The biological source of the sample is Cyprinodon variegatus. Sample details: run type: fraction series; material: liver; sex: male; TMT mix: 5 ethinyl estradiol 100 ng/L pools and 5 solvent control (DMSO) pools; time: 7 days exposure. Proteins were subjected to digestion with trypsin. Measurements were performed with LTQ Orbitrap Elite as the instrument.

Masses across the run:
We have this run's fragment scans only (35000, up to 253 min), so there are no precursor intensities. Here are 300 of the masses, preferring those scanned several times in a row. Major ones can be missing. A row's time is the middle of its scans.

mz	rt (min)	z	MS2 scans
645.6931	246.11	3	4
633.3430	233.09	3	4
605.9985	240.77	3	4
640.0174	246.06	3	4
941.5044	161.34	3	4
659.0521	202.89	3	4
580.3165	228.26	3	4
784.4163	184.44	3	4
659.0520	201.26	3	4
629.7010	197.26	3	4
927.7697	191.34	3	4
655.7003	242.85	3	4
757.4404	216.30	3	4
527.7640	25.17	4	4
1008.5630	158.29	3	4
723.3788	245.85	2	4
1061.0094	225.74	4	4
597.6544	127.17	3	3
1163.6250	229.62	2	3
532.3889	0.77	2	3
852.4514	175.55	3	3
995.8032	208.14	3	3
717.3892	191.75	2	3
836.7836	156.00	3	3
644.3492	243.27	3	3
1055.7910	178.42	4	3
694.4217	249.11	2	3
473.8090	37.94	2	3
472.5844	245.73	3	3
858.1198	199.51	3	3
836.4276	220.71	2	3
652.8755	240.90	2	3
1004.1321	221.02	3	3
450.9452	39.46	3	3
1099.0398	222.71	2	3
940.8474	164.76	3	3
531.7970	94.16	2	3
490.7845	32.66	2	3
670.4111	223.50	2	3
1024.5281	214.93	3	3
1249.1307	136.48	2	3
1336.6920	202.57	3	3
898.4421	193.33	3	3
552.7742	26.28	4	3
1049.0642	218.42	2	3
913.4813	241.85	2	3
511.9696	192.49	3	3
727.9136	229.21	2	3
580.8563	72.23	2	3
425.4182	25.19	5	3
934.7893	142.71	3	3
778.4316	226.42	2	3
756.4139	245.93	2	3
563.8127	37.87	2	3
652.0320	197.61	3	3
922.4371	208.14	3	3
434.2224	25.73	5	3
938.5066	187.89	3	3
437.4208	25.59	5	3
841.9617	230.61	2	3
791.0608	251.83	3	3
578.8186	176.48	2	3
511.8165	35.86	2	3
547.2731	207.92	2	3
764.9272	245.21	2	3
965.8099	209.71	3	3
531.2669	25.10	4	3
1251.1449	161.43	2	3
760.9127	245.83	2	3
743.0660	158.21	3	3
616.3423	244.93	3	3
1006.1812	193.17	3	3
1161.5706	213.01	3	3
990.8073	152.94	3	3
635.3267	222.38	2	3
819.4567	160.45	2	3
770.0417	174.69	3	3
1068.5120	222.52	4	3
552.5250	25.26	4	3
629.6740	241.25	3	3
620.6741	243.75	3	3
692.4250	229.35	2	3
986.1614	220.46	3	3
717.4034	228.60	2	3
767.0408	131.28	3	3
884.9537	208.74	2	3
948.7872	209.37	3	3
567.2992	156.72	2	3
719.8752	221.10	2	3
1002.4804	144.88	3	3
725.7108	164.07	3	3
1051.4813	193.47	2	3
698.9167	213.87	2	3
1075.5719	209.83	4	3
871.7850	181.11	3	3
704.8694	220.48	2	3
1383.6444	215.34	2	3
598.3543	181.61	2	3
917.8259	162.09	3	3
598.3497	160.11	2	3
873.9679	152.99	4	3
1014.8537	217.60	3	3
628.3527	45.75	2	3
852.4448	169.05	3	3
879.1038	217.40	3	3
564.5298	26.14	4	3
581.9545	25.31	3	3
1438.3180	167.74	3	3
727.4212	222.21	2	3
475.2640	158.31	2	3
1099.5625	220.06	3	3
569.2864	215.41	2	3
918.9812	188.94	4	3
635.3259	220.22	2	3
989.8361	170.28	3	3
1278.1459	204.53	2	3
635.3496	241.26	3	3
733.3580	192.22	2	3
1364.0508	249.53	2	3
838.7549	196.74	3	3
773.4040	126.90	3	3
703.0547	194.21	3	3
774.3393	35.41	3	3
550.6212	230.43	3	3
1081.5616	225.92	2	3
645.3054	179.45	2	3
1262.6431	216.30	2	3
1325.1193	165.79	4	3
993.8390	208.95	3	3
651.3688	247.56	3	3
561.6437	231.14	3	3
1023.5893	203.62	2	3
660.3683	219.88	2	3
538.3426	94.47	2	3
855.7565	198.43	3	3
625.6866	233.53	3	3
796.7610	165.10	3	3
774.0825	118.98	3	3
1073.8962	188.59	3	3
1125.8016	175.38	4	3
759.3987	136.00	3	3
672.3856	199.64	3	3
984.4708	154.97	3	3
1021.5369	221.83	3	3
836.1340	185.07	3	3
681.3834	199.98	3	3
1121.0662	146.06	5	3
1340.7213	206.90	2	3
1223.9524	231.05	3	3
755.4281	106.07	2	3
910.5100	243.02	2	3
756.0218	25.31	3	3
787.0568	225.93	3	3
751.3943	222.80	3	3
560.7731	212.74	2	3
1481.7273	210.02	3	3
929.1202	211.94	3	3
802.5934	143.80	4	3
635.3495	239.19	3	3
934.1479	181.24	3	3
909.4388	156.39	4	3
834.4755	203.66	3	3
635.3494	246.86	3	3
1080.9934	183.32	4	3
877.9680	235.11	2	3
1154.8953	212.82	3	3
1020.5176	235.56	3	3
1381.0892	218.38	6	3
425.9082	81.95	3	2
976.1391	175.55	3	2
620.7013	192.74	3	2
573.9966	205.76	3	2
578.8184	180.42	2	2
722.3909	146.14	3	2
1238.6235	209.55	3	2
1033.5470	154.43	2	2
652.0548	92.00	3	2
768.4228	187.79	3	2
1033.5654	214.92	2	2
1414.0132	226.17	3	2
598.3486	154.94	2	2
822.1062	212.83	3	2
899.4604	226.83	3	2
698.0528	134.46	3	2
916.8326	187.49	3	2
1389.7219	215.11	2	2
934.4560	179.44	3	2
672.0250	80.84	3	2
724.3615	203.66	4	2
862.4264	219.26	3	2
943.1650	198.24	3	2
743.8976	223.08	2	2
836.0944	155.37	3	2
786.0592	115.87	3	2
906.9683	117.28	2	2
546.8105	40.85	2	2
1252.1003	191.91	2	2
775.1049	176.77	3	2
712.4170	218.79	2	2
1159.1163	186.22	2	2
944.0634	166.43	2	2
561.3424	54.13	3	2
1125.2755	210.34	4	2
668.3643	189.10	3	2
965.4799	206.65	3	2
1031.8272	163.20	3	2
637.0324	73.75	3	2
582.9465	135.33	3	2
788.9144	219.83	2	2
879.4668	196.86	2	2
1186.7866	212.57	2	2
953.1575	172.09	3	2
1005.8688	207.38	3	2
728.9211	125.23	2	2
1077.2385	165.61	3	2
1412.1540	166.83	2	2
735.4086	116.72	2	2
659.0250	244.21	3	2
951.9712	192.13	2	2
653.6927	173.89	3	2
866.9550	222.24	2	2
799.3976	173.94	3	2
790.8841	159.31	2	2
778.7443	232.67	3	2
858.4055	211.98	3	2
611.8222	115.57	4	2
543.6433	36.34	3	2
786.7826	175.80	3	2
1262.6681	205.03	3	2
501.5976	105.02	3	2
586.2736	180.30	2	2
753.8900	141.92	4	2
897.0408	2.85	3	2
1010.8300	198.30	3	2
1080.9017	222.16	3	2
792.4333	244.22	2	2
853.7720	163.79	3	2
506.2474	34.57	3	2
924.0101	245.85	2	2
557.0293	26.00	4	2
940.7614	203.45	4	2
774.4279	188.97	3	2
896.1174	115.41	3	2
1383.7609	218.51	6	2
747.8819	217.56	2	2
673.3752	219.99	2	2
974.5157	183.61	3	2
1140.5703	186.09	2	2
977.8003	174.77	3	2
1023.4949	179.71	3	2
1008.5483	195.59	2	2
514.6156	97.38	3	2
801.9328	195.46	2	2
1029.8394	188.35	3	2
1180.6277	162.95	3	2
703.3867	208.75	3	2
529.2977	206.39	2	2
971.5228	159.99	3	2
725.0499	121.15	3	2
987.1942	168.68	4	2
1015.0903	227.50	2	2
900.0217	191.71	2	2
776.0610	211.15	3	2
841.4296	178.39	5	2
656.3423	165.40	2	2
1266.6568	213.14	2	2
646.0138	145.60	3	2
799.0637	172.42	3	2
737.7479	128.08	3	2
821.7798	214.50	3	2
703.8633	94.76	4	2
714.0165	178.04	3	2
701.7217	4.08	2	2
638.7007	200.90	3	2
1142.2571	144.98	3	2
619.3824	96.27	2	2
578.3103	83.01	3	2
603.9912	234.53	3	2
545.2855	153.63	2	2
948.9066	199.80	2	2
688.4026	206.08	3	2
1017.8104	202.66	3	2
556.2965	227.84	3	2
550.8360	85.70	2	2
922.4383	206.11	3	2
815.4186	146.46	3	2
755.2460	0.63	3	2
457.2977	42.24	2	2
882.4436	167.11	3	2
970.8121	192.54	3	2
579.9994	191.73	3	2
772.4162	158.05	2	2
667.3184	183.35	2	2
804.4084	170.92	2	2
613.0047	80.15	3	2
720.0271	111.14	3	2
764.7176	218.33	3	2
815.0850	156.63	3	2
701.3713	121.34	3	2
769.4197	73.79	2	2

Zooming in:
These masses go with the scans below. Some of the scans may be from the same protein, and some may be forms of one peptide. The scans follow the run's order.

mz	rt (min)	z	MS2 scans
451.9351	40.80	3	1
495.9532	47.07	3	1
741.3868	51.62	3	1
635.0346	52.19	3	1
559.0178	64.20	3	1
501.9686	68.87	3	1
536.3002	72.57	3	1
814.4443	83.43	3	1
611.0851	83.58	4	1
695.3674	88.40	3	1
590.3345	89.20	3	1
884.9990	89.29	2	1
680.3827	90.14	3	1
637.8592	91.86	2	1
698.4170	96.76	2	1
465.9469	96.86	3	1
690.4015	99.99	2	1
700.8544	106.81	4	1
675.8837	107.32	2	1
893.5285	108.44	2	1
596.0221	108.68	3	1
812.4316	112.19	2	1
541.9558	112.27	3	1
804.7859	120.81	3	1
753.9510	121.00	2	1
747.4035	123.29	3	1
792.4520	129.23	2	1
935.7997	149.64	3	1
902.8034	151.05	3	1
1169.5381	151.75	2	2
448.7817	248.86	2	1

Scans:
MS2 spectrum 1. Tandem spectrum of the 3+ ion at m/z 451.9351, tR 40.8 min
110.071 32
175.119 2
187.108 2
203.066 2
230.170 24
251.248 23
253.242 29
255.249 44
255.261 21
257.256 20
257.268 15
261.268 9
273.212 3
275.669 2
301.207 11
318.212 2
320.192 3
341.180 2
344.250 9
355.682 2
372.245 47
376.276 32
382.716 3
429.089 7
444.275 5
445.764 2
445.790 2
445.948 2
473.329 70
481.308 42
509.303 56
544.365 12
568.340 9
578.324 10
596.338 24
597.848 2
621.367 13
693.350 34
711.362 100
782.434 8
Fragment annotation: immonium H = 110.071 | int(SD) = 203.066 | tag ion = 230.170 | a1 = 273.212 | b1 = 301.207 | a2 = 344.250 | b2 = 372.245 | y1 = 376.276 | y2 = 473.329 | a3 = 481.308 | b3 = 509.303 | y3 = 544.365 | a4 = 568.340 | b4-H2O = 578.324 | b4 = 596.338 | b5-H2O = 693.350 | b5 = 711.362
Peptide matches:
1) [TMT6plex]-AAHSDVAPK[TMT6plex]: 99%
From: Very-long-chain (3R)-3-hydroxyacyl-CoA dehydratase (A0A3Q2CZV6)

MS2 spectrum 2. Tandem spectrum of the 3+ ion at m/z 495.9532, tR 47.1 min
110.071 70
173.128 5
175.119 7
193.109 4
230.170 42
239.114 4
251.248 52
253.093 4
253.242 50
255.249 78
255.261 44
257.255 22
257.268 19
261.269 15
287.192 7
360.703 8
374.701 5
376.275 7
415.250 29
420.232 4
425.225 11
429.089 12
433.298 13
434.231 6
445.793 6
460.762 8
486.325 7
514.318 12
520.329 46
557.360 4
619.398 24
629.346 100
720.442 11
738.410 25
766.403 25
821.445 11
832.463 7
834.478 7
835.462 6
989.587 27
Fragment annotation: immonium H = 110.071 | tag ion = 230.170 | int(HT) = 239.114 | int(DH) = 253.093 | b1 = 287.192 | b5-H2O++ = 374.701 | y1 = 376.275 | b2 = 415.250 | b6-H2O++ = 425.225 | y2 = 433.298 | b6++ = 434.231 | a3 = 486.325 | b3 = 514.318 | y3 = 520.329 | y4 = 619.398 | b4 = 629.346 | y5 = 720.442 | a5 = 738.410 | b5 = 766.403
Peptide matches:
1) [TMT6plex]-GQVDHTVSGK[TMT6plex]: 99%
From: Macrophage stimulating 1 (A0A3Q2DW28)

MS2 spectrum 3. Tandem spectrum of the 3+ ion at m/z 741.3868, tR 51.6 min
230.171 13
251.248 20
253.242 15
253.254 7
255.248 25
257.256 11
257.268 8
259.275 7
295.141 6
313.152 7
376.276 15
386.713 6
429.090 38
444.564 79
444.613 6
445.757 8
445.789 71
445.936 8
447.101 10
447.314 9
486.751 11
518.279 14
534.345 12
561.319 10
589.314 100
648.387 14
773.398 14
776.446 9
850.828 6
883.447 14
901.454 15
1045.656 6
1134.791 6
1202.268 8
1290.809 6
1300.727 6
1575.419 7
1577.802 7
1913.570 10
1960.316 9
Fragment annotation: tag ion = 230.171 | int(PSQ-H2O) = 295.141 | int(PSQ) = 313.152 | y1 = 376.276 | y2 = 447.314 | b3 = 518.279 | y3 = 534.345 | a4 = 561.319 | b4 = 589.314 | y4 = 648.387 | b6 = 773.398 | y5 = 776.446 | b7-H2O = 883.447 | b7 = 901.454
Peptide matches:
1) [TMT6plex]-SSNAPSQAAASSSAQNSAK[TMT6plex]: 99%
From: La ribonucleoprotein 1B (A0A3Q2DRC5)

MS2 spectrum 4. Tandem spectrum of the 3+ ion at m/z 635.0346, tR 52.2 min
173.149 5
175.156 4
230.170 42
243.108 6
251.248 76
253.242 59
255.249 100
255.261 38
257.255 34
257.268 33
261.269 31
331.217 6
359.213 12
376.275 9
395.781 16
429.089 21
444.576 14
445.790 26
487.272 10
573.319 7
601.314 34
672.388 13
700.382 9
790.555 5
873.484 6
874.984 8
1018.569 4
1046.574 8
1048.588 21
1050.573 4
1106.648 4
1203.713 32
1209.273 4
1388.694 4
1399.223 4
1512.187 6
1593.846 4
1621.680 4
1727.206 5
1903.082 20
Fragment annotation: tag ion = 230.170 | a1 = 331.217 | b1 = 359.213 | y1 = 376.275 | y3++ = 395.781 | b2 = 487.272 | a3 = 573.319 | b3 = 601.314 | a4 = 672.388 | b4 = 700.382 | y3 = 790.555 | y6 = 1106.648 | y7 = 1203.713 | precursor = 1903.082
Peptide matches:
1) [TMT6plex]-EQNVPSNDGK[TMT6plex]K[TMT6plex]: 99%
From: La ribonucleoprotein 1B (A0A3Q2DRC5)

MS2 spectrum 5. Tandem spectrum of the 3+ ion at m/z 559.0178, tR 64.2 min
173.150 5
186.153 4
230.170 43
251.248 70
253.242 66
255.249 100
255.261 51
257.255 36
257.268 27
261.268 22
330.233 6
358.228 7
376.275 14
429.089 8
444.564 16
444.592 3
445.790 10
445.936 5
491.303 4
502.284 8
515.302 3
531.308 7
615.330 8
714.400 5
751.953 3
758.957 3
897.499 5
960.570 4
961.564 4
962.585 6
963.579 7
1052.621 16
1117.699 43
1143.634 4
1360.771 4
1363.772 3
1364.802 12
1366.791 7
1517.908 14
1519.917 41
Fragment annotation: tag ion = 230.170 | a1 = 330.233 | b1 = 358.228 | y1 = 376.275 | y2 = 491.303 | b3 = 615.330 | b4 = 714.400
Peptide matches:
1) [TMT6plex]-QQEVIK[TMT6plex]DK[TMT6plex]: 90%
From: Dynein cytoplasmic 1 heavy chain 1 (A0A3Q2CCF8)

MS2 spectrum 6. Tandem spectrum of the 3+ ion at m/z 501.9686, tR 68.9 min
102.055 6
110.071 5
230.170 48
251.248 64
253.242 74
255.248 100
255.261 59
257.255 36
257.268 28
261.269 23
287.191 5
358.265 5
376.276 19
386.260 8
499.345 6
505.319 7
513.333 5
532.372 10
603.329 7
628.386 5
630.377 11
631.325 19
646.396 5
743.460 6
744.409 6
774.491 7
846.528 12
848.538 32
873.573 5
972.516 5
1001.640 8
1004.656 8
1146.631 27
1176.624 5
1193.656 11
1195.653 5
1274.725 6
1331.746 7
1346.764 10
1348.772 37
Fragment annotation: immonium E = 102.055 | tag ion = 230.170 | y1-H2O = 358.265 | y1 = 376.276 | y2 = 532.372 | a4 = 603.329 | y3-NH3 = 630.377 | b4 = 631.325 | y4-NH3 = 743.460 | b5 = 744.409 | y5 = 873.573 | b7 = 972.516
Peptide matches:
1) [TMT6plex]-SGQELLDRK[TMT6plex]: 90%
From: Spectrin alpha, non-erythrocytic 1 (A0A3Q2CL27)

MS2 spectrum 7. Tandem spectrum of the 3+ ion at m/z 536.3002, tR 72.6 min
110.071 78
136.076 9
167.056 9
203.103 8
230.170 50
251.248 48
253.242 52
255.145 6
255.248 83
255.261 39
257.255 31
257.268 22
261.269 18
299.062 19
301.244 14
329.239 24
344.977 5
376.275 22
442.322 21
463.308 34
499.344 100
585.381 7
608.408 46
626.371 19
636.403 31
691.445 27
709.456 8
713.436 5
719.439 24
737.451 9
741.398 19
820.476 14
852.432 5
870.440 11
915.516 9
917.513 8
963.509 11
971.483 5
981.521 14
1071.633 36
Fragment annotation: immonium H = 110.071 | immonium Y = 136.076 | tag ion = 230.170 | a1 = 301.244 | b1 = 329.239 | y1 = 376.275 | b2 = 442.322 | y2 = 463.308 | b3 = 499.344 | a4 = 608.408 | y3 = 626.371 | b4 = 636.403 | a5 = 709.456 | b5-H2O = 719.439 | b5 = 737.451 | y4 = 741.398 | y5-H2O = 852.432 | y5 = 870.440 | b7-H2O = 963.509 | y6 = 971.483 | b7 = 981.521
Peptide matches:
1) [TMT6plex]-VLGHTEDYSK[TMT6plex]: 99%
From: Very-long-chain (3R)-3-hydroxyacyl-CoA dehydratase (A0A3Q2CZV6)

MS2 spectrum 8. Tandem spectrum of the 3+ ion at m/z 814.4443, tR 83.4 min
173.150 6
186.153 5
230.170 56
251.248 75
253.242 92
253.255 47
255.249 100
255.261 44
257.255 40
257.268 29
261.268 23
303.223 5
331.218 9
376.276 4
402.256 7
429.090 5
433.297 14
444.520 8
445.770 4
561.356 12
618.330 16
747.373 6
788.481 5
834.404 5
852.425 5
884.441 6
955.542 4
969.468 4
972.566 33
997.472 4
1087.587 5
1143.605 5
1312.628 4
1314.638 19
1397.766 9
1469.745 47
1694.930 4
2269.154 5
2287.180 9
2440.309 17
Fragment annotation: tag ion = 230.170 | a1 = 303.223 | b1 = 331.218 | y1 = 376.276 | b2 = 402.256 | y2 = 433.297 | y3 = 561.356 | b4 = 618.330 | b5 = 747.373 | y5 = 788.481 | b6 = 834.404 | b12++ = 884.441 | y7-NH3 = 955.542 | a7 = 969.468 | y7 = 972.566 | b7 = 997.472 | y8 = 1087.587 | b9 = 1469.745
Peptide matches:
1) [TMT6plex]-TATDESYK[TMT6plex]DPSNLQGK[TMT6plex]: 99%
From: Spectrin alpha, non-erythrocytic 1 (A0A3Q2CL27)

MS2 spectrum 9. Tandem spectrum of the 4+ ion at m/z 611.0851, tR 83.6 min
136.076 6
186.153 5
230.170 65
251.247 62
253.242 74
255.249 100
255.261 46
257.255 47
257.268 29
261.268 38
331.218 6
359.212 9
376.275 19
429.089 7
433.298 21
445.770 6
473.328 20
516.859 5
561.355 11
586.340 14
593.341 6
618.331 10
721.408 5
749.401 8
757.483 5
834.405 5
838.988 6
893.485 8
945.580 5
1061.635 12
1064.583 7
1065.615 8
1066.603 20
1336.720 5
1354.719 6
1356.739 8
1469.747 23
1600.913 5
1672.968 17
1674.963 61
Same neutral mass as scan 8, in a different charge state and at about the same time. Shared peaks include that scan's b1, b4, b6, b9, y1, y2 and y3.
Fragment annotation: immonium Y = 136.076 | tag ion = 230.170 | b1 = 331.218 | y1 = 376.275 | y2 = 433.298 | y3 = 561.355 | b4 = 618.331 | b6 = 834.405 | b8-H2O = 1336.720 | b8 = 1354.719 | b9 = 1469.747
Peptide matches:
1) [TMT6plex]-TATDESYK[TMT6plex]DPSNLQGK[TMT6plex]: 90%
From: Spectrin alpha, non-erythrocytic 1 (A0A3Q2CL27)

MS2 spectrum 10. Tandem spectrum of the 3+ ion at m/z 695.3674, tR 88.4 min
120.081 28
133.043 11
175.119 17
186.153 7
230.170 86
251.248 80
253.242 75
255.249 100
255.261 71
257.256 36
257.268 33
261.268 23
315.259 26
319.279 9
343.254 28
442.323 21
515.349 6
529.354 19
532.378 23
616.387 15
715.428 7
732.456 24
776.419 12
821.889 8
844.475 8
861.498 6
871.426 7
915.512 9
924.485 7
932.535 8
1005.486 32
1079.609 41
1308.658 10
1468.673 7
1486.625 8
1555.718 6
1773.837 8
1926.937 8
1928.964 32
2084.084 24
Fragment annotation: tag ion = 230.170 | a1 = 315.259 | b1 = 343.254 | b2 = 442.323 | b3 = 529.354 | y11++ = 821.889 | b5 = 844.475 | y12++ = 871.426 | precursor = 2084.084
Peptide matches:
1) [TMT6plex]-IVSEWTDYDQEIK[TMT6plex]: 55%
From: UDP-glucose ceramide glucosyltransferase-like 1 (A0A3Q2CD61), if the peptide is right

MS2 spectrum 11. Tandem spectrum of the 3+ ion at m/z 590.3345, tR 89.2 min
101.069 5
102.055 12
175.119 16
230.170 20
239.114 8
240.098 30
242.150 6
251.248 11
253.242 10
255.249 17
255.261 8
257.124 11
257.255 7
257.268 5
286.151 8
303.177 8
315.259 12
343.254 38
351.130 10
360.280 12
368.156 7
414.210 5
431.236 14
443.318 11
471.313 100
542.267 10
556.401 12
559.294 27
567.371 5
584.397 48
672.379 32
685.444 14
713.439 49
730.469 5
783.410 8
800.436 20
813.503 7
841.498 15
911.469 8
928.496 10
Fragment annotation: immonium E = 102.055 | y1 = 175.119 | tag ion = 230.170 | int(QL) = 242.150 | int(QQ) = 257.124 | y2-NH3 = 286.151 | y2 = 303.177 | a1 = 315.259 | b1 = 343.254 | y3-NH3 = 414.210 | y3 = 431.236 | a2 = 443.318 | b2 = 471.313 | y4-NH3 = 542.267 | a3 = 556.401 | y4 = 559.294 | b3-NH3 = 567.371 | b3 = 584.397 | y5 = 672.379 | a4 = 685.444 | b4 = 713.439 | y6-NH3 = 783.410 | y6 = 800.436 | a5 = 813.503 | b5 = 841.498 | y7-NH3 = 911.469 | y7 = 928.496
Peptide matches:
1) [TMT6plex]-LQLEQQQLQQQR: 99%
From: Mitochondrial import receptor subunit TOM22 homolog (A0A3Q2C9N1)

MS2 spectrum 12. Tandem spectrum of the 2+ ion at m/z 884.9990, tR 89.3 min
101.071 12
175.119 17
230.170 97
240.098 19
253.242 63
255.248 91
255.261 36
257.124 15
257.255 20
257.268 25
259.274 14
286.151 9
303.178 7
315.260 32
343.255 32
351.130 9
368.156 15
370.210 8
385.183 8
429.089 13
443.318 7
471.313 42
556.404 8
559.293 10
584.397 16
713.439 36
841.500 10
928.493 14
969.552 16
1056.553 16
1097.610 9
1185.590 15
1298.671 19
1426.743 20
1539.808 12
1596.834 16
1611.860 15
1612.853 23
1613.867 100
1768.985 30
The same neutral mass as scan 11, in a different charge state and at about the same time. The peaks in common include that scan's b2, b3, b4, b5, y1, y2, y4 and y7.
Fragment annotation: immonium Q = 101.071 | y1 = 175.119 | tag ion = 230.170 | y2-NH3 = 286.151 | y2 = 303.178 | a1 = 315.260 | b1 = 343.255 | int(QQL) = 370.210 | int(QQQ) = 385.183 | a2 = 443.318 | b2 = 471.313 | a3 = 556.404 | y4 = 559.293 | b3 = 584.397 | b4 = 713.439 | b5 = 841.500 | y7 = 928.493 | b6 = 969.552 | y8 = 1056.553 | b7 = 1097.610 | y9 = 1185.590 | y10 = 1298.671 | y11 = 1426.743 | precursor = 1768.985
Peptide matches:
1) [TMT6plex]-LQLEQQQLQQQR: 99%
From: Mitochondrial import receptor subunit TOM22 homolog (A0A3Q2C9N1)

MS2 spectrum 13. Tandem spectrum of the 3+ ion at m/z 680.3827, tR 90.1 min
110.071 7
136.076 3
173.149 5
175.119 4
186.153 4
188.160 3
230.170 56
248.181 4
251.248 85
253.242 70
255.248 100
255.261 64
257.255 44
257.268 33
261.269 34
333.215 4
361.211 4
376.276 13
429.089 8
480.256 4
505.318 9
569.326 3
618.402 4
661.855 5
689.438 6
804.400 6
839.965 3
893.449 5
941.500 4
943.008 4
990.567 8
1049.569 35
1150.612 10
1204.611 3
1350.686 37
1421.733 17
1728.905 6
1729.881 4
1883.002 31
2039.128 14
Fragment annotation: tag ion = 230.170 | a1 = 333.215 | b1 = 361.211 | y1 = 376.276 | y2 = 505.318 | y3 = 618.402 | y4 = 689.438 | y11++ = 839.965 | y7 = 990.567 | b5 = 1049.569 | b6 = 1150.612 | b8 = 1350.686 | b9 = 1421.733 | precursor = 2039.128
Peptide matches:
1) [TMT6plex]-MSK[TMT6plex]EDTAEALEK[TMT6plex]: 99%
From: UDP-glucose ceramide glucosyltransferase-like 1 (A0A3Q2CD61)

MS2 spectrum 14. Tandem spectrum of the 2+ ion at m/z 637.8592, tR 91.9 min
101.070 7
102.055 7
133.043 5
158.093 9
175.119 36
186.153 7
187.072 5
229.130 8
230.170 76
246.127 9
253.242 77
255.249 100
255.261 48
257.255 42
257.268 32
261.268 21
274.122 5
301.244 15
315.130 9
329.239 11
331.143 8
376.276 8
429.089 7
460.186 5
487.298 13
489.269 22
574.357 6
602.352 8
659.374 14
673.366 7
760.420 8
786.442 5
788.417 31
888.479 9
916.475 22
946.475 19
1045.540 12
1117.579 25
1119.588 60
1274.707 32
Fragment annotation: immonium Q = 101.070 | immonium E = 102.055 | immonium C(cam) = 133.043 | y1-NH3 = 158.093 | y1 = 175.119 | y2-NH3 = 229.130 | tag ion = 230.170 | a1 = 301.244 | int(GEQ) = 315.130 | b1 = 329.239 | int(C[Carbamidomethyl]LG) = 331.143 | int(C[Carbamidomethyl]LGE) = 460.186 | y4 = 487.298 | b2 = 489.269 | a3 = 574.357 | b3 = 602.352 | b4 = 659.374 | y6 = 673.366 | a5 = 760.420 | y7 = 786.442 | b5 = 788.417 | a6 = 888.479 | b6 = 916.475 | y8 = 946.475 | precursor = 1274.707
Peptide matches:
1) [TMT6plex]-VC[Carbamidomethyl]LGEQLAR: 99%
From: Cytochrome P450 2J2-like (A0A3Q2CA23)

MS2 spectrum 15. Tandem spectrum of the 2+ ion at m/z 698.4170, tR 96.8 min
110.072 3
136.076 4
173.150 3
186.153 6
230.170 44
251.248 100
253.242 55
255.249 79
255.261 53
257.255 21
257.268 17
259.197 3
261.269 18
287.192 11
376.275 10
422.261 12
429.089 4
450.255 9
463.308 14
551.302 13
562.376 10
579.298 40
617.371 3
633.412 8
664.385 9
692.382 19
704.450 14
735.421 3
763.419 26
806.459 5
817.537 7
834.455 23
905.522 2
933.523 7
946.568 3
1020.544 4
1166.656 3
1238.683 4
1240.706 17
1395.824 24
Fragment annotation: immonium Y = 136.076 | tag ion = 230.170 | a1 = 259.197 | b1 = 287.192 | y1 = 376.275 | a2 = 422.261 | b2 = 450.255 | y2 = 463.308 | a3 = 551.302 | y3 = 562.376 | b3 = 579.298 | y4 = 633.412 | a4 = 664.385 | b4 = 692.382 | y5 = 704.450 | a5 = 735.421 | b5 = 763.419 | a6 = 806.459 | y6 = 817.537 | b6 = 834.455 | a7 = 905.522 | b7 = 933.523 | y7 = 946.568 | precursor = 1395.824
Peptide matches:
1) [TMT6plex]-GYEIAAVSK[TMT6plex]: 99%
From: Acidic mammalian chitinase (A0A3Q2GB41)

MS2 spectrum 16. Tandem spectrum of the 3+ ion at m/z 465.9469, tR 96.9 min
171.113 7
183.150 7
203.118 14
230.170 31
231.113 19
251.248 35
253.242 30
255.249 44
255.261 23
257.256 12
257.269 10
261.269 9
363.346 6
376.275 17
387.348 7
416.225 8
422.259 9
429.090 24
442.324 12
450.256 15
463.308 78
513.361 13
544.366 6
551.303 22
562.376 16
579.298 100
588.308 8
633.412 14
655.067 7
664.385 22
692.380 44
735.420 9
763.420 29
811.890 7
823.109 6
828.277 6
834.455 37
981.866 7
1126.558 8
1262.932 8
Same neutral mass as scan 15, in a different charge state and at about the same time. Recurring here: that scan's b3, b4, b5, b6, y1, y2, y3 and y4.
Fragment annotation: int(AV) = 171.113 | tag ion = 230.170 | y1 = 376.275 | a2 = 422.259 | b2 = 450.256 | y2 = 463.308 | y3-H2O = 544.366 | a3 = 551.303 | y3 = 562.376 | b3 = 579.298 | y4 = 633.412 | a4 = 664.385 | b4 = 692.380 | a5 = 735.420 | b5 = 763.420 | b6 = 834.455
Peptide matches:
1) [TMT6plex]-GYEIAAVSK[TMT6plex]: 99%
From: Acidic mammalian chitinase (A0A3Q2GB41)

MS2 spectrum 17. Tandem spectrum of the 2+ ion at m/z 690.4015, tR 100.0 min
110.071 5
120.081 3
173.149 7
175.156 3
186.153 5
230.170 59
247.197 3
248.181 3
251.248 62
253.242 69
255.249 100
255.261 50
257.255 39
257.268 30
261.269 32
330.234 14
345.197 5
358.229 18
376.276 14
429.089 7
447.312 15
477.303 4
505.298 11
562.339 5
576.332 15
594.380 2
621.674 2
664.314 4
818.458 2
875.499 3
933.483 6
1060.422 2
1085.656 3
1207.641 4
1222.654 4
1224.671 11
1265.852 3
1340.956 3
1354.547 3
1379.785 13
Fragment annotation: immonium F = 120.081 | tag ion = 230.170 | a1 = 330.234 | b1 = 358.229 | y1 = 376.276 | y2 = 447.312 | a2 = 477.303 | b2 = 505.298 | y3 = 562.339 | b3 = 576.332 | b5 = 818.458 | y6 = 875.499 | b6 = 933.483 | precursor = 1379.785
Peptide matches:
1) [TMT6plex]-QFALEDAK[TMT6plex]: 99%
From: La ribonucleoprotein 1B (A0A3Q2DRC5)

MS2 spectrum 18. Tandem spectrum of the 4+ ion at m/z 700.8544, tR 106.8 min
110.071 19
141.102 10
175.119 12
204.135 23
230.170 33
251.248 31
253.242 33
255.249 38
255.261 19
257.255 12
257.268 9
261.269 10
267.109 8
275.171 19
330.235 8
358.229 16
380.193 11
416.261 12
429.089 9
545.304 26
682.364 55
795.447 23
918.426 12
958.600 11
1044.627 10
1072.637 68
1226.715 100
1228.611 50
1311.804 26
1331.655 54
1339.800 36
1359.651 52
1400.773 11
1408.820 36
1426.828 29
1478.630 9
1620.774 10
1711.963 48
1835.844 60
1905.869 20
Fragment annotation: immonium H = 110.071 | y1 = 175.119 | tag ion = 230.170 | a1 = 330.235 | b1 = 358.229 | int(IHE) = 380.193 | y3 = 416.261 | y4 = 545.304 | y5 = 682.364 | y6 = 795.447 | b14++ = 918.426 | b9 = 1228.611 | a10 = 1331.655 | b10 = 1359.651 | b14 = 1835.844
Peptide matches:
1) [TMT6plex]-QPSVSDRDNMPYTDAVIHEIQR: 90%
From: Cytochrome P450 2J2-like (A0A3Q2CA23)

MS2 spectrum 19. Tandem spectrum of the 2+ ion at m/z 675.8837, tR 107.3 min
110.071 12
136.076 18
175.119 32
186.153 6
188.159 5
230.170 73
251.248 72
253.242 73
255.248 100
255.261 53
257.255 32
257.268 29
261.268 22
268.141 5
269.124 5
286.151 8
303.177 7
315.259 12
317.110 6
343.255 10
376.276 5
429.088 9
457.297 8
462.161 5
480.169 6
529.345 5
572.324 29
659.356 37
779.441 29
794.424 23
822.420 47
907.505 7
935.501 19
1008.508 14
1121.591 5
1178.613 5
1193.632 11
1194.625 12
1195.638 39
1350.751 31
Fragment annotation: immonium Y = 136.076 | y1 = 175.119 | tag ion = 230.170 | y2-NH3 = 286.151 | y2 = 303.177 | a1 = 315.259 | int(NDS) = 317.110 | b1 = 343.255 | b2 = 457.297 | int(NDSY) = 480.169 | y4 = 529.345 | b3 = 572.324 | b4 = 659.356 | y6 = 779.441 | a5 = 794.424 | b5 = 822.420 | a6 = 907.505 | b6 = 935.501 | y8 = 1008.508 | precursor = 1350.751
Peptide matches:
1) [TMT6plex]-LNDSYLLQR: 99%
From: Spectrin alpha, non-erythrocytic 1 (A0A3Q2CL27)

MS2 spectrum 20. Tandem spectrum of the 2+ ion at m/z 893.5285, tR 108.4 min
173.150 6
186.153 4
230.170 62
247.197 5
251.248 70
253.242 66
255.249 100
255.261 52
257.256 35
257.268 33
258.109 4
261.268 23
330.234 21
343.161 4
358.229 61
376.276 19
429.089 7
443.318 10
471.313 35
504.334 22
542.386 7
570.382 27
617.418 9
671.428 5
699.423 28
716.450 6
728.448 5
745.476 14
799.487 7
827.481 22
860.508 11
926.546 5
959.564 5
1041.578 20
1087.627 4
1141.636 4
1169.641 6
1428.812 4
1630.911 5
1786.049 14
Fragment annotation: tag ion = 230.170 | a1 = 330.234 | int(QVD) = 343.161 | b1 = 358.229 | y1 = 376.276 | a2 = 443.318 | b2 = 471.313 | y2 = 504.334 | a3 = 542.386 | b3 = 570.382 | y3 = 617.418 | a4 = 671.428 | b4 = 699.423 | y4-NH3 = 728.448 | y4 = 745.476 | a5 = 799.487 | b5 = 827.481 | y5 = 860.508 | b6 = 926.546 | y6 = 959.564 | b7 = 1041.578 | y7 = 1087.627 | a8 = 1141.636 | b8 = 1169.641 | y10 = 1428.812 | precursor = 1786.049
Peptide matches:
1) [TMT6plex]-QLVEQVDQIQK[TMT6plex]: 99%
From: Transmembrane p24 trafficking protein 9 (A0A3Q2CJV9)

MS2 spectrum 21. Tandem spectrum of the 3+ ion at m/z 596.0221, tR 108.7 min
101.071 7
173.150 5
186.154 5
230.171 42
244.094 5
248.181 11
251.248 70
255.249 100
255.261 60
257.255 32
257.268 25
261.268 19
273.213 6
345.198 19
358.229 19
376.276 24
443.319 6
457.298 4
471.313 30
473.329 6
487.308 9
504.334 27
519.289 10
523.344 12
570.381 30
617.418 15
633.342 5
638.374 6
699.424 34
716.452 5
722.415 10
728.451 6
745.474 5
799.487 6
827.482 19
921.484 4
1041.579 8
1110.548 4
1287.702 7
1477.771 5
Same neutral mass as scan 20, in a different charge state and at about the same time. The peaks in common include scan 20's b3, b4, b5, b7, y1, y2, y3 and y4.
Fragment annotation: immonium Q = 101.071 | tag ion = 230.171 | b1 = 358.229 | y1 = 376.276 | a2 = 443.319 | b2 = 471.313 | y2-NH3 = 487.308 | y2 = 504.334 | b3 = 570.381 | y3 = 617.418 | b4 = 699.424 | y4-NH3 = 728.451 | y4 = 745.474 | a5 = 799.487 | b5 = 827.482 | b7 = 1041.579
Peptide matches:
1) [TMT6plex]-QLVEQVDQIQK[TMT6plex]: 99%
From: Transmembrane p24 trafficking protein 9 (A0A3Q2CJV9)

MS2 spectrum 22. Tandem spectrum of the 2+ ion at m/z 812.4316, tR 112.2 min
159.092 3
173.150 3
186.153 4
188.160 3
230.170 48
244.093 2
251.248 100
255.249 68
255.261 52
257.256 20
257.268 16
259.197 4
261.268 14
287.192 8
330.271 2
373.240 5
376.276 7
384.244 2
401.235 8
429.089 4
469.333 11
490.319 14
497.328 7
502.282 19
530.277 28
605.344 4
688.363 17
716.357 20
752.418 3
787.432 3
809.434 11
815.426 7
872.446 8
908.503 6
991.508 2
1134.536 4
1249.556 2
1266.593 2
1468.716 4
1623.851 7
Fragment annotation: immonium W = 159.092 | tag ion = 230.170 | a1 = 259.197 | b1 = 287.192 | a2 = 373.240 | y1 = 376.276 | b2 = 401.235 | y2 = 490.319 | a3 = 502.282 | b3 = 530.277 | y3 = 605.344 | a4 = 688.363 | b4 = 716.357 | y4 = 752.418 | a5 = 787.432 | y5 = 809.434 | b5 = 815.426 | b6 = 872.446 | y6 = 908.503 | b8 = 1134.536 | precursor = 1623.851
Peptide matches:
1) [TMT6plex]-GNEWVGFDNK[TMT6plex]: 99%
From: Acidic mammalian chitinase (A0A3Q2GB41)

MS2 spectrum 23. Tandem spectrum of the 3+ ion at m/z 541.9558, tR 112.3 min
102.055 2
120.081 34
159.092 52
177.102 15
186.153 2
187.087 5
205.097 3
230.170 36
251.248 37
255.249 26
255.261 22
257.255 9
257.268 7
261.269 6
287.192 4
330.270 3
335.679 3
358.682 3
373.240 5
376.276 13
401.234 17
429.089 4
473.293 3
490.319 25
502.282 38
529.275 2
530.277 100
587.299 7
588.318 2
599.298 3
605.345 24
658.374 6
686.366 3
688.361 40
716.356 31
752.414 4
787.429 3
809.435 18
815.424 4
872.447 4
Same neutral mass as scan 22, in a different charge state and at about the same time. Recurring here: that scan's b4, b5, b6, y1, y2, y3, y4 and y5.
Fragment annotation: immonium E = 102.055 | immonium F = 120.081 | immonium W = 159.092 | int(GF-CO) = 177.102 | int(GF) = 205.097 | tag ion = 230.170 | b1 = 287.192 | a2 = 373.240 | y1 = 376.276 | b2 = 401.234 | y2-NH3 = 473.293 | y2 = 490.319 | a3 = 502.282 | b3 = 530.277 | y3-NH3 = 588.318 | y3 = 605.345 | a4 = 688.361 | b4 = 716.356 | y4 = 752.414 | a5 = 787.429 | y5 = 809.435 | b5 = 815.424 | b6 = 872.447
Peptide matches:
1) [TMT6plex]-GNEWVGFDNK[TMT6plex]: 99%
From: Acidic mammalian chitinase (A0A3Q2GB41)

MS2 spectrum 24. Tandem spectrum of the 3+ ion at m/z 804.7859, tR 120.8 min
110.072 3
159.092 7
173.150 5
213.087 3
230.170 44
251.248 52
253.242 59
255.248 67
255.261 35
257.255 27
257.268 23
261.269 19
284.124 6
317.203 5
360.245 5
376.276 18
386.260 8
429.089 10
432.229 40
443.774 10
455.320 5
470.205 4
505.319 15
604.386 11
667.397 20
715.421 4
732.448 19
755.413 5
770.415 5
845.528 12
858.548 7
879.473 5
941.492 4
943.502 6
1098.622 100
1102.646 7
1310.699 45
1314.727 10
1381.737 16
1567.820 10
Fragment annotation: immonium W = 159.092 | int(DP) = 213.087 | tag ion = 230.170 | int(PDA) = 284.124 | b1 = 317.203 | y1 = 376.276 | b2 = 432.229 | b4++ = 443.774 | int(PK[TMT6plex]) = 455.320 | int(PDAW) = 470.205 | y2 = 505.319 | y3 = 604.386 | int(DPK[TMT6plex]P) = 667.397 | y4-NH3 = 715.421 | y4 = 732.448 | y5 = 845.528 | int(PK[TMT6plex]PDPD) = 879.473 | b6 = 1098.622 | y7 = 1102.646 | b8 = 1310.699 | y9 = 1314.727 | b9 = 1381.737 | b10 = 1567.820
Peptide matches:
1) [TMT6plex]-SDPK[TMT6plex]PDPDAWIQVEK[TMT6plex]: 99%
From: La ribonucleoprotein 1B (A0A3Q2DRC5)

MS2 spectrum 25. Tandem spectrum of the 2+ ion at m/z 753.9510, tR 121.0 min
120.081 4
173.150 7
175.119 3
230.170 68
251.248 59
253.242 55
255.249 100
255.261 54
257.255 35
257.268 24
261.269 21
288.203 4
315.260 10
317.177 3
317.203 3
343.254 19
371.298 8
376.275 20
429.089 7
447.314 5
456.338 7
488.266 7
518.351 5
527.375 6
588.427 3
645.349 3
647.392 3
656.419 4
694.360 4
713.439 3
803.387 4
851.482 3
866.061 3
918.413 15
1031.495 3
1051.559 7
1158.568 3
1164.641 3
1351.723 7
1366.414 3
Fragment annotation: immonium F = 120.081 | tag ion = 230.170 | a1 = 315.260 | b1 = 343.254 | y1 = 376.275 | y2 = 447.314 | b2 = 456.338 | y3 = 518.351 | b3 = 527.375 | y4 = 647.392 | b4 = 656.419 | b5 = 713.439 | y6 = 851.482 | y8 = 1051.559 | y9 = 1164.641
Peptide matches:
1) [TMT6plex]-IIAEGFEAAK[TMT6plex]: 99%
From: Chaperonin containing TCP1, subunit 6A (zeta 1) (A0A3Q2CHU3)
Apparently also in the isolation window: [TMT6plex]-SGNWEDLVK[TMT6plex] (2+, m/z 753.42): b3 = 488.266 | y3 = 588.427 | b5 = 803.387 | b6 = 918.413 | b7 = 1031.495

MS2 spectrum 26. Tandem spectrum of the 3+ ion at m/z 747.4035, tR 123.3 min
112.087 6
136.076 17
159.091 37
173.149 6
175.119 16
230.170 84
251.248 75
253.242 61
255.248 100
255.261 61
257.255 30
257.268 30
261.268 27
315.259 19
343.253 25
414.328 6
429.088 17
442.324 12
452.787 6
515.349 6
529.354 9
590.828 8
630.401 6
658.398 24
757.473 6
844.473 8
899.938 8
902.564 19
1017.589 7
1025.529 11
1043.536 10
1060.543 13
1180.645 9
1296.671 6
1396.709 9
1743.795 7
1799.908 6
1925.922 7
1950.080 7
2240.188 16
Fragment annotation: immonium R-NH3 = 112.087 | immonium Y = 136.076 | immonium W = 159.091 | y1 = 175.119 | tag ion = 230.170 | a1 = 315.259 | b1 = 343.253 | a2 = 414.328 | b2 = 442.324 | y2-NH3 = 515.349 | b3 = 529.354 | y7++ = 590.828 | a4 = 630.401 | b4 = 658.398 | y4-NH3 = 757.473 | b5 = 844.473 | y12++ = 899.938 | y5 = 902.564 | y6 = 1017.589 | b7 = 1060.543 | y7 = 1180.645 | y9 = 1396.709 | precursor = 2240.188
Peptide matches:
1) [TMT6plex]-IVSEWTDYDQEIK[TMT6plex]R: 99%
From: UDP-glucose ceramide glucosyltransferase-like 1 (A0A3Q2CD61)

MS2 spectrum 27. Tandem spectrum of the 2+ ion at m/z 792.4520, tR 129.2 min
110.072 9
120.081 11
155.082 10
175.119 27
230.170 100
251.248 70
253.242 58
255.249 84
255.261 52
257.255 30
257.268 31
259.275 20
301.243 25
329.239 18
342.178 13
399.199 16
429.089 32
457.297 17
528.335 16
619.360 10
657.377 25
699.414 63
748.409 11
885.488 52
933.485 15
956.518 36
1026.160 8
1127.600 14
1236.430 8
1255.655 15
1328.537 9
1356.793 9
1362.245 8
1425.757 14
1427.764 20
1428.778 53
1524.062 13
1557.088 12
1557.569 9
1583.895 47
Fragment annotation: y1 = 175.119 | tag ion = 230.170 | a1 = 301.243 | b1 = 329.239 | y3-NH3 = 342.178 | y4-NH3 = 399.199 | b2 = 457.297 | b3 = 528.335 | b4 = 657.377 | y7 = 699.414 | b6 = 885.488 | b7 = 956.518 | y11 = 1127.600 | y12 = 1255.655 | precursor = 1583.895
Peptide matches:
1) [TMT6plex]-VQAEIDAVIGPSR: 99%
From: Cytochrome P450 2J2-like (A0A3Q2CA23)

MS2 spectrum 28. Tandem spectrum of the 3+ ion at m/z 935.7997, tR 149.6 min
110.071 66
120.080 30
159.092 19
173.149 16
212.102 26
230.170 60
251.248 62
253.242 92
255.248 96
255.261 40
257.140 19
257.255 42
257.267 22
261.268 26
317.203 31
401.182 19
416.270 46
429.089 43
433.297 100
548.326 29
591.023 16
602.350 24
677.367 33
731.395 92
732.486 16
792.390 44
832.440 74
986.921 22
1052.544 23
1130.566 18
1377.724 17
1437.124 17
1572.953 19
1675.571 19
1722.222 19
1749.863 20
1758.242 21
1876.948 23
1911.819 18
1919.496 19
Fragment annotation: immonium H = 110.071 | immonium F = 120.080 | immonium W = 159.092 | int(PN) = 212.102 | tag ion = 230.170 | b1 = 317.203 | b2 = 416.270 | y2 = 433.297 | y3 = 548.326 | b3 = 602.350 | y4 = 677.367 | b4 = 731.395 | y5 = 792.390 | b5 = 832.440 | y7 = 1052.544 | b8 = 1130.566
Peptide matches:
1) [TMT6plex]-SVWETPNSFNPQHFLDEN[Deamidated]GK[TMT6plex]: 99%
From: Cytochrome P450 2J2-like (A0A3Q2CA23)

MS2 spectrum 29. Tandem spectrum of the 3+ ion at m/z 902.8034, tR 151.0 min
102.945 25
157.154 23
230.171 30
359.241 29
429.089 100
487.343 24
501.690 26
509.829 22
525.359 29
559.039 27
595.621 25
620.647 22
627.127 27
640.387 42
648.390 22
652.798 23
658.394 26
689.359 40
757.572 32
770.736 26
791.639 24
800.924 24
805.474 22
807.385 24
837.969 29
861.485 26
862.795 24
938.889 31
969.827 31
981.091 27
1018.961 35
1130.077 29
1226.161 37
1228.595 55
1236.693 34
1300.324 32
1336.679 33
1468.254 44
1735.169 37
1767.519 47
Fragment annotation: tag ion = 230.171 | y3 = 359.241 | b3 = 525.359 | b4 = 640.387 | y7 = 689.359 | y12 = 1228.595
Peptide matches:
1) [TMT6plex]-VPVDSNQEVPALPMPVDSGADLAR: 60%
From: La ribonucleoprotein 1B (A0A3Q2DRC5), if the peptide is right

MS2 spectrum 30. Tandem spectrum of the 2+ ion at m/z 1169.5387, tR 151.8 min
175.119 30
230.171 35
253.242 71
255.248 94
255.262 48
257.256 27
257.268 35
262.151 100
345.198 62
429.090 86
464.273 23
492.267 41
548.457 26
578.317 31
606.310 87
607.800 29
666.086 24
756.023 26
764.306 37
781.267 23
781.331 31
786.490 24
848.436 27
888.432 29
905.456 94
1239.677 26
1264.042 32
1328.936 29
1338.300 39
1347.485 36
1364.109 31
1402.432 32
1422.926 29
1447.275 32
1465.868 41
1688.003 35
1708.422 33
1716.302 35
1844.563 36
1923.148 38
Fragment annotation: y1 = 175.119 | tag ion = 230.171 | y2 = 262.151 | b1 = 345.198 | a2 = 464.273 | b2 = 492.267 | a3 = 578.317 | b3 = 606.310 | y6-NH3 = 764.306 | y6 = 781.331 | b5 = 848.436 | b6-NH3 = 888.432 | b6 = 905.456
Peptide matches:
1) [TMT6plex]-DFNLEGAPYGYTPFC[Carbamidomethyl]DSR: 90%
From: UDP-glucose ceramide glucosyltransferase-like 1 (A0A3Q2CD61)

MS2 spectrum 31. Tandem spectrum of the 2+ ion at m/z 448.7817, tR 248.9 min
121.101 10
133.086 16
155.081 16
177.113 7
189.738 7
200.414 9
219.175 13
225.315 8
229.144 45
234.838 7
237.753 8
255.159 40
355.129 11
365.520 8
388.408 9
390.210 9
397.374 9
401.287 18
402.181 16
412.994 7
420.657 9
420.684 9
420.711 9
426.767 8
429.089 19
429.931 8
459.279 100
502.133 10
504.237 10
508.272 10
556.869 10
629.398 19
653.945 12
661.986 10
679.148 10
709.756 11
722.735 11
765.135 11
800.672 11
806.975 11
Fragment annotation: no ion series assigned
Peptide matches: unknown

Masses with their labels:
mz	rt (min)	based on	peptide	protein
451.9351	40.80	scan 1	[TMT6plex]-AAHSDVAPK[TMT6plex]	Very-long-chain (3R)-3-hydroxyacyl-CoA dehydratase (A0A3Q2CZV6)
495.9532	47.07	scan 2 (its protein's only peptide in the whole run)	[TMT6plex]-GQVDHTVSGK[TMT6plex]	Macrophage stimulating 1 (A0A3Q2DW28) (rests on one peptide)
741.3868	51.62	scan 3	[TMT6plex]-SSNAPSQAAASSSAQNSAK[TMT6plex]	La ribonucleoprotein 1B (A0A3Q2DRC5)
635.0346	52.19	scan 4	[TMT6plex]-EQNVPSNDGK[TMT6plex]K[TMT6plex]	La ribonucleoprotein 1B (A0A3Q2DRC5)
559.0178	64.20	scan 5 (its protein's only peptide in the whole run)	[TMT6plex]-QQEVIK[TMT6plex]DK[TMT6plex]	Dynein cytoplasmic 1 heavy chain 1 (A0A3Q2CCF8) (rests on one peptide)
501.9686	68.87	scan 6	[TMT6plex]-SGQELLDRK[TMT6plex]	Spectrin alpha, non-erythrocytic 1 (A0A3Q2CL27)
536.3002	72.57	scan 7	[TMT6plex]-VLGHTEDYSK[TMT6plex]	Very-long-chain (3R)-3-hydroxyacyl-CoA dehydratase (A0A3Q2CZV6)
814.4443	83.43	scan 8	[TMT6plex]-TATDESYK[TMT6plex]DPSNLQGK[TMT6plex]	Spectrin alpha, non-erythrocytic 1 (A0A3Q2CL27)
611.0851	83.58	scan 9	[TMT6plex]-TATDESYK[TMT6plex]DPSNLQGK[TMT6plex]	Spectrin alpha, non-erythrocytic 1 (A0A3Q2CL27)
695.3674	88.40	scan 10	[TMT6plex]-IVSEWTDYDQEIK[TMT6plex] (uncertain)	UDP-glucose ceramide glucosyltransferase-like 1 (A0A3Q2CD61), if the peptide is right
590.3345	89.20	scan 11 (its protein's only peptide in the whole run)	[TMT6plex]-LQLEQQQLQQQR	Mitochondrial import receptor subunit TOM22 homolog (A0A3Q2C9N1) (rests on one peptide)
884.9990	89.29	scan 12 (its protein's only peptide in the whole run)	[TMT6plex]-LQLEQQQLQQQR	Mitochondrial import receptor subunit TOM22 homolog (A0A3Q2C9N1) (rests on one peptide)
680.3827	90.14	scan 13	[TMT6plex]-MSK[TMT6plex]EDTAEALEK[TMT6plex]	UDP-glucose ceramide glucosyltransferase-like 1 (A0A3Q2CD61)
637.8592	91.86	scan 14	[TMT6plex]-VC[Carbamidomethyl]LGEQLAR	Cytochrome P450 2J2-like (A0A3Q2CA23)
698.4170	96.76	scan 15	[TMT6plex]-GYEIAAVSK[TMT6plex]	Acidic mammalian chitinase (A0A3Q2GB41)
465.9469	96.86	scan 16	[TMT6plex]-GYEIAAVSK[TMT6plex]	Acidic mammalian chitinase (A0A3Q2GB41)
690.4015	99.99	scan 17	[TMT6plex]-QFALEDAK[TMT6plex]	La ribonucleoprotein 1B (A0A3Q2DRC5)
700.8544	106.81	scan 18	[TMT6plex]-QPSVSDRDNMPYTDAVIHEIQR	Cytochrome P450 2J2-like (A0A3Q2CA23)
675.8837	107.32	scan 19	[TMT6plex]-LNDSYLLQR	Spectrin alpha, non-erythrocytic 1 (A0A3Q2CL27)
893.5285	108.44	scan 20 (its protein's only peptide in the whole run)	[TMT6plex]-QLVEQVDQIQK[TMT6plex]	Transmembrane p24 trafficking protein 9 (A0A3Q2CJV9) (rests on one peptide)
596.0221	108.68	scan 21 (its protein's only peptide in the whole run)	[TMT6plex]-QLVEQVDQIQK[TMT6plex]	Transmembrane p24 trafficking protein 9 (A0A3Q2CJV9) (rests on one peptide)
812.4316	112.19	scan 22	[TMT6plex]-GNEWVGFDNK[TMT6plex]	Acidic mammalian chitinase (A0A3Q2GB41)
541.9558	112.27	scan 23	[TMT6plex]-GNEWVGFDNK[TMT6plex]	Acidic mammalian chitinase (A0A3Q2GB41)
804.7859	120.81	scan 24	[TMT6plex]-SDPK[TMT6plex]PDPDAWIQVEK[TMT6plex]	La ribonucleoprotein 1B (A0A3Q2DRC5)
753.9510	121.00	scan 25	[TMT6plex]-IIAEGFEAAK[TMT6plex]	Chaperonin containing TCP1, subunit 6A (zeta 1) (A0A3Q2CHU3)
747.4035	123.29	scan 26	[TMT6plex]-IVSEWTDYDQEIK[TMT6plex]R	UDP-glucose ceramide glucosyltransferase-like 1 (A0A3Q2CD61)
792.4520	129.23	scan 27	[TMT6plex]-VQAEIDAVIGPSR	Cytochrome P450 2J2-like (A0A3Q2CA23)
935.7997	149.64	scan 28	[TMT6plex]-SVWETPNSFNPQHFLDEN[Deamidated]GK[TMT6plex]	Cytochrome P450 2J2-like (A0A3Q2CA23)
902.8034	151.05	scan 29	[TMT6plex]-VPVDSNQEVPALPMPVDSGADLAR (uncertain)	La ribonucleoprotein 1B (A0A3Q2DRC5), if the peptide is right
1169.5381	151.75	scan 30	[TMT6plex]-DFNLEGAPYGYTPFC[Carbamidomethyl]DSR	UDP-glucose ceramide glucosyltransferase-like 1 (A0A3Q2CD61)
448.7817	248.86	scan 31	unknown	-

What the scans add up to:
- Scans 1 and 7: 2 peptides of Very-long-chain (3R)-3-hydroxyacyl-CoA dehydratase (A0A3Q2CZV6). These scans cover residues 11-19 and 233-242 of its 244 residues.
- Scans 3, 4, 17 and 24: 4 peptides of La ribonucleoprotein 1B (A0A3Q2DRC5). These scans cover residues 154-164, 533-547, 924-931 and 1054-1072 of its 1103 residues. Scan 29 may belong here too.
- Scans 6, 8, 9 and 19: 3 peptides of Spectrin alpha, non-erythrocytic 1 (A0A3Q2CL27). These scans cover residues 97-105, 335-350 and 374-382 of its 453 residues.
- Scans 13, 26 and 30: 3 peptides of UDP-glucose ceramide glucosyltransferase-like 1 (A0A3Q2CD61). These scans cover residues 814-825, 1354-1371 and 1491-1504 of its 1528 residues. Scan 10 may belong here too.
- Scans 14, 18, 27 and 28: 4 peptides of Cytochrome P450 2J2-like (A0A3Q2CA23). These scans cover residues 333-367, 409-428 and 444-452 of its 498 residues.
- Scans 15, 16, 22 and 23: 2 peptides of Acidic mammalian chitinase (A0A3Q2GB41). These scans cover residues 195-203 and 329-338 of its 475 residues.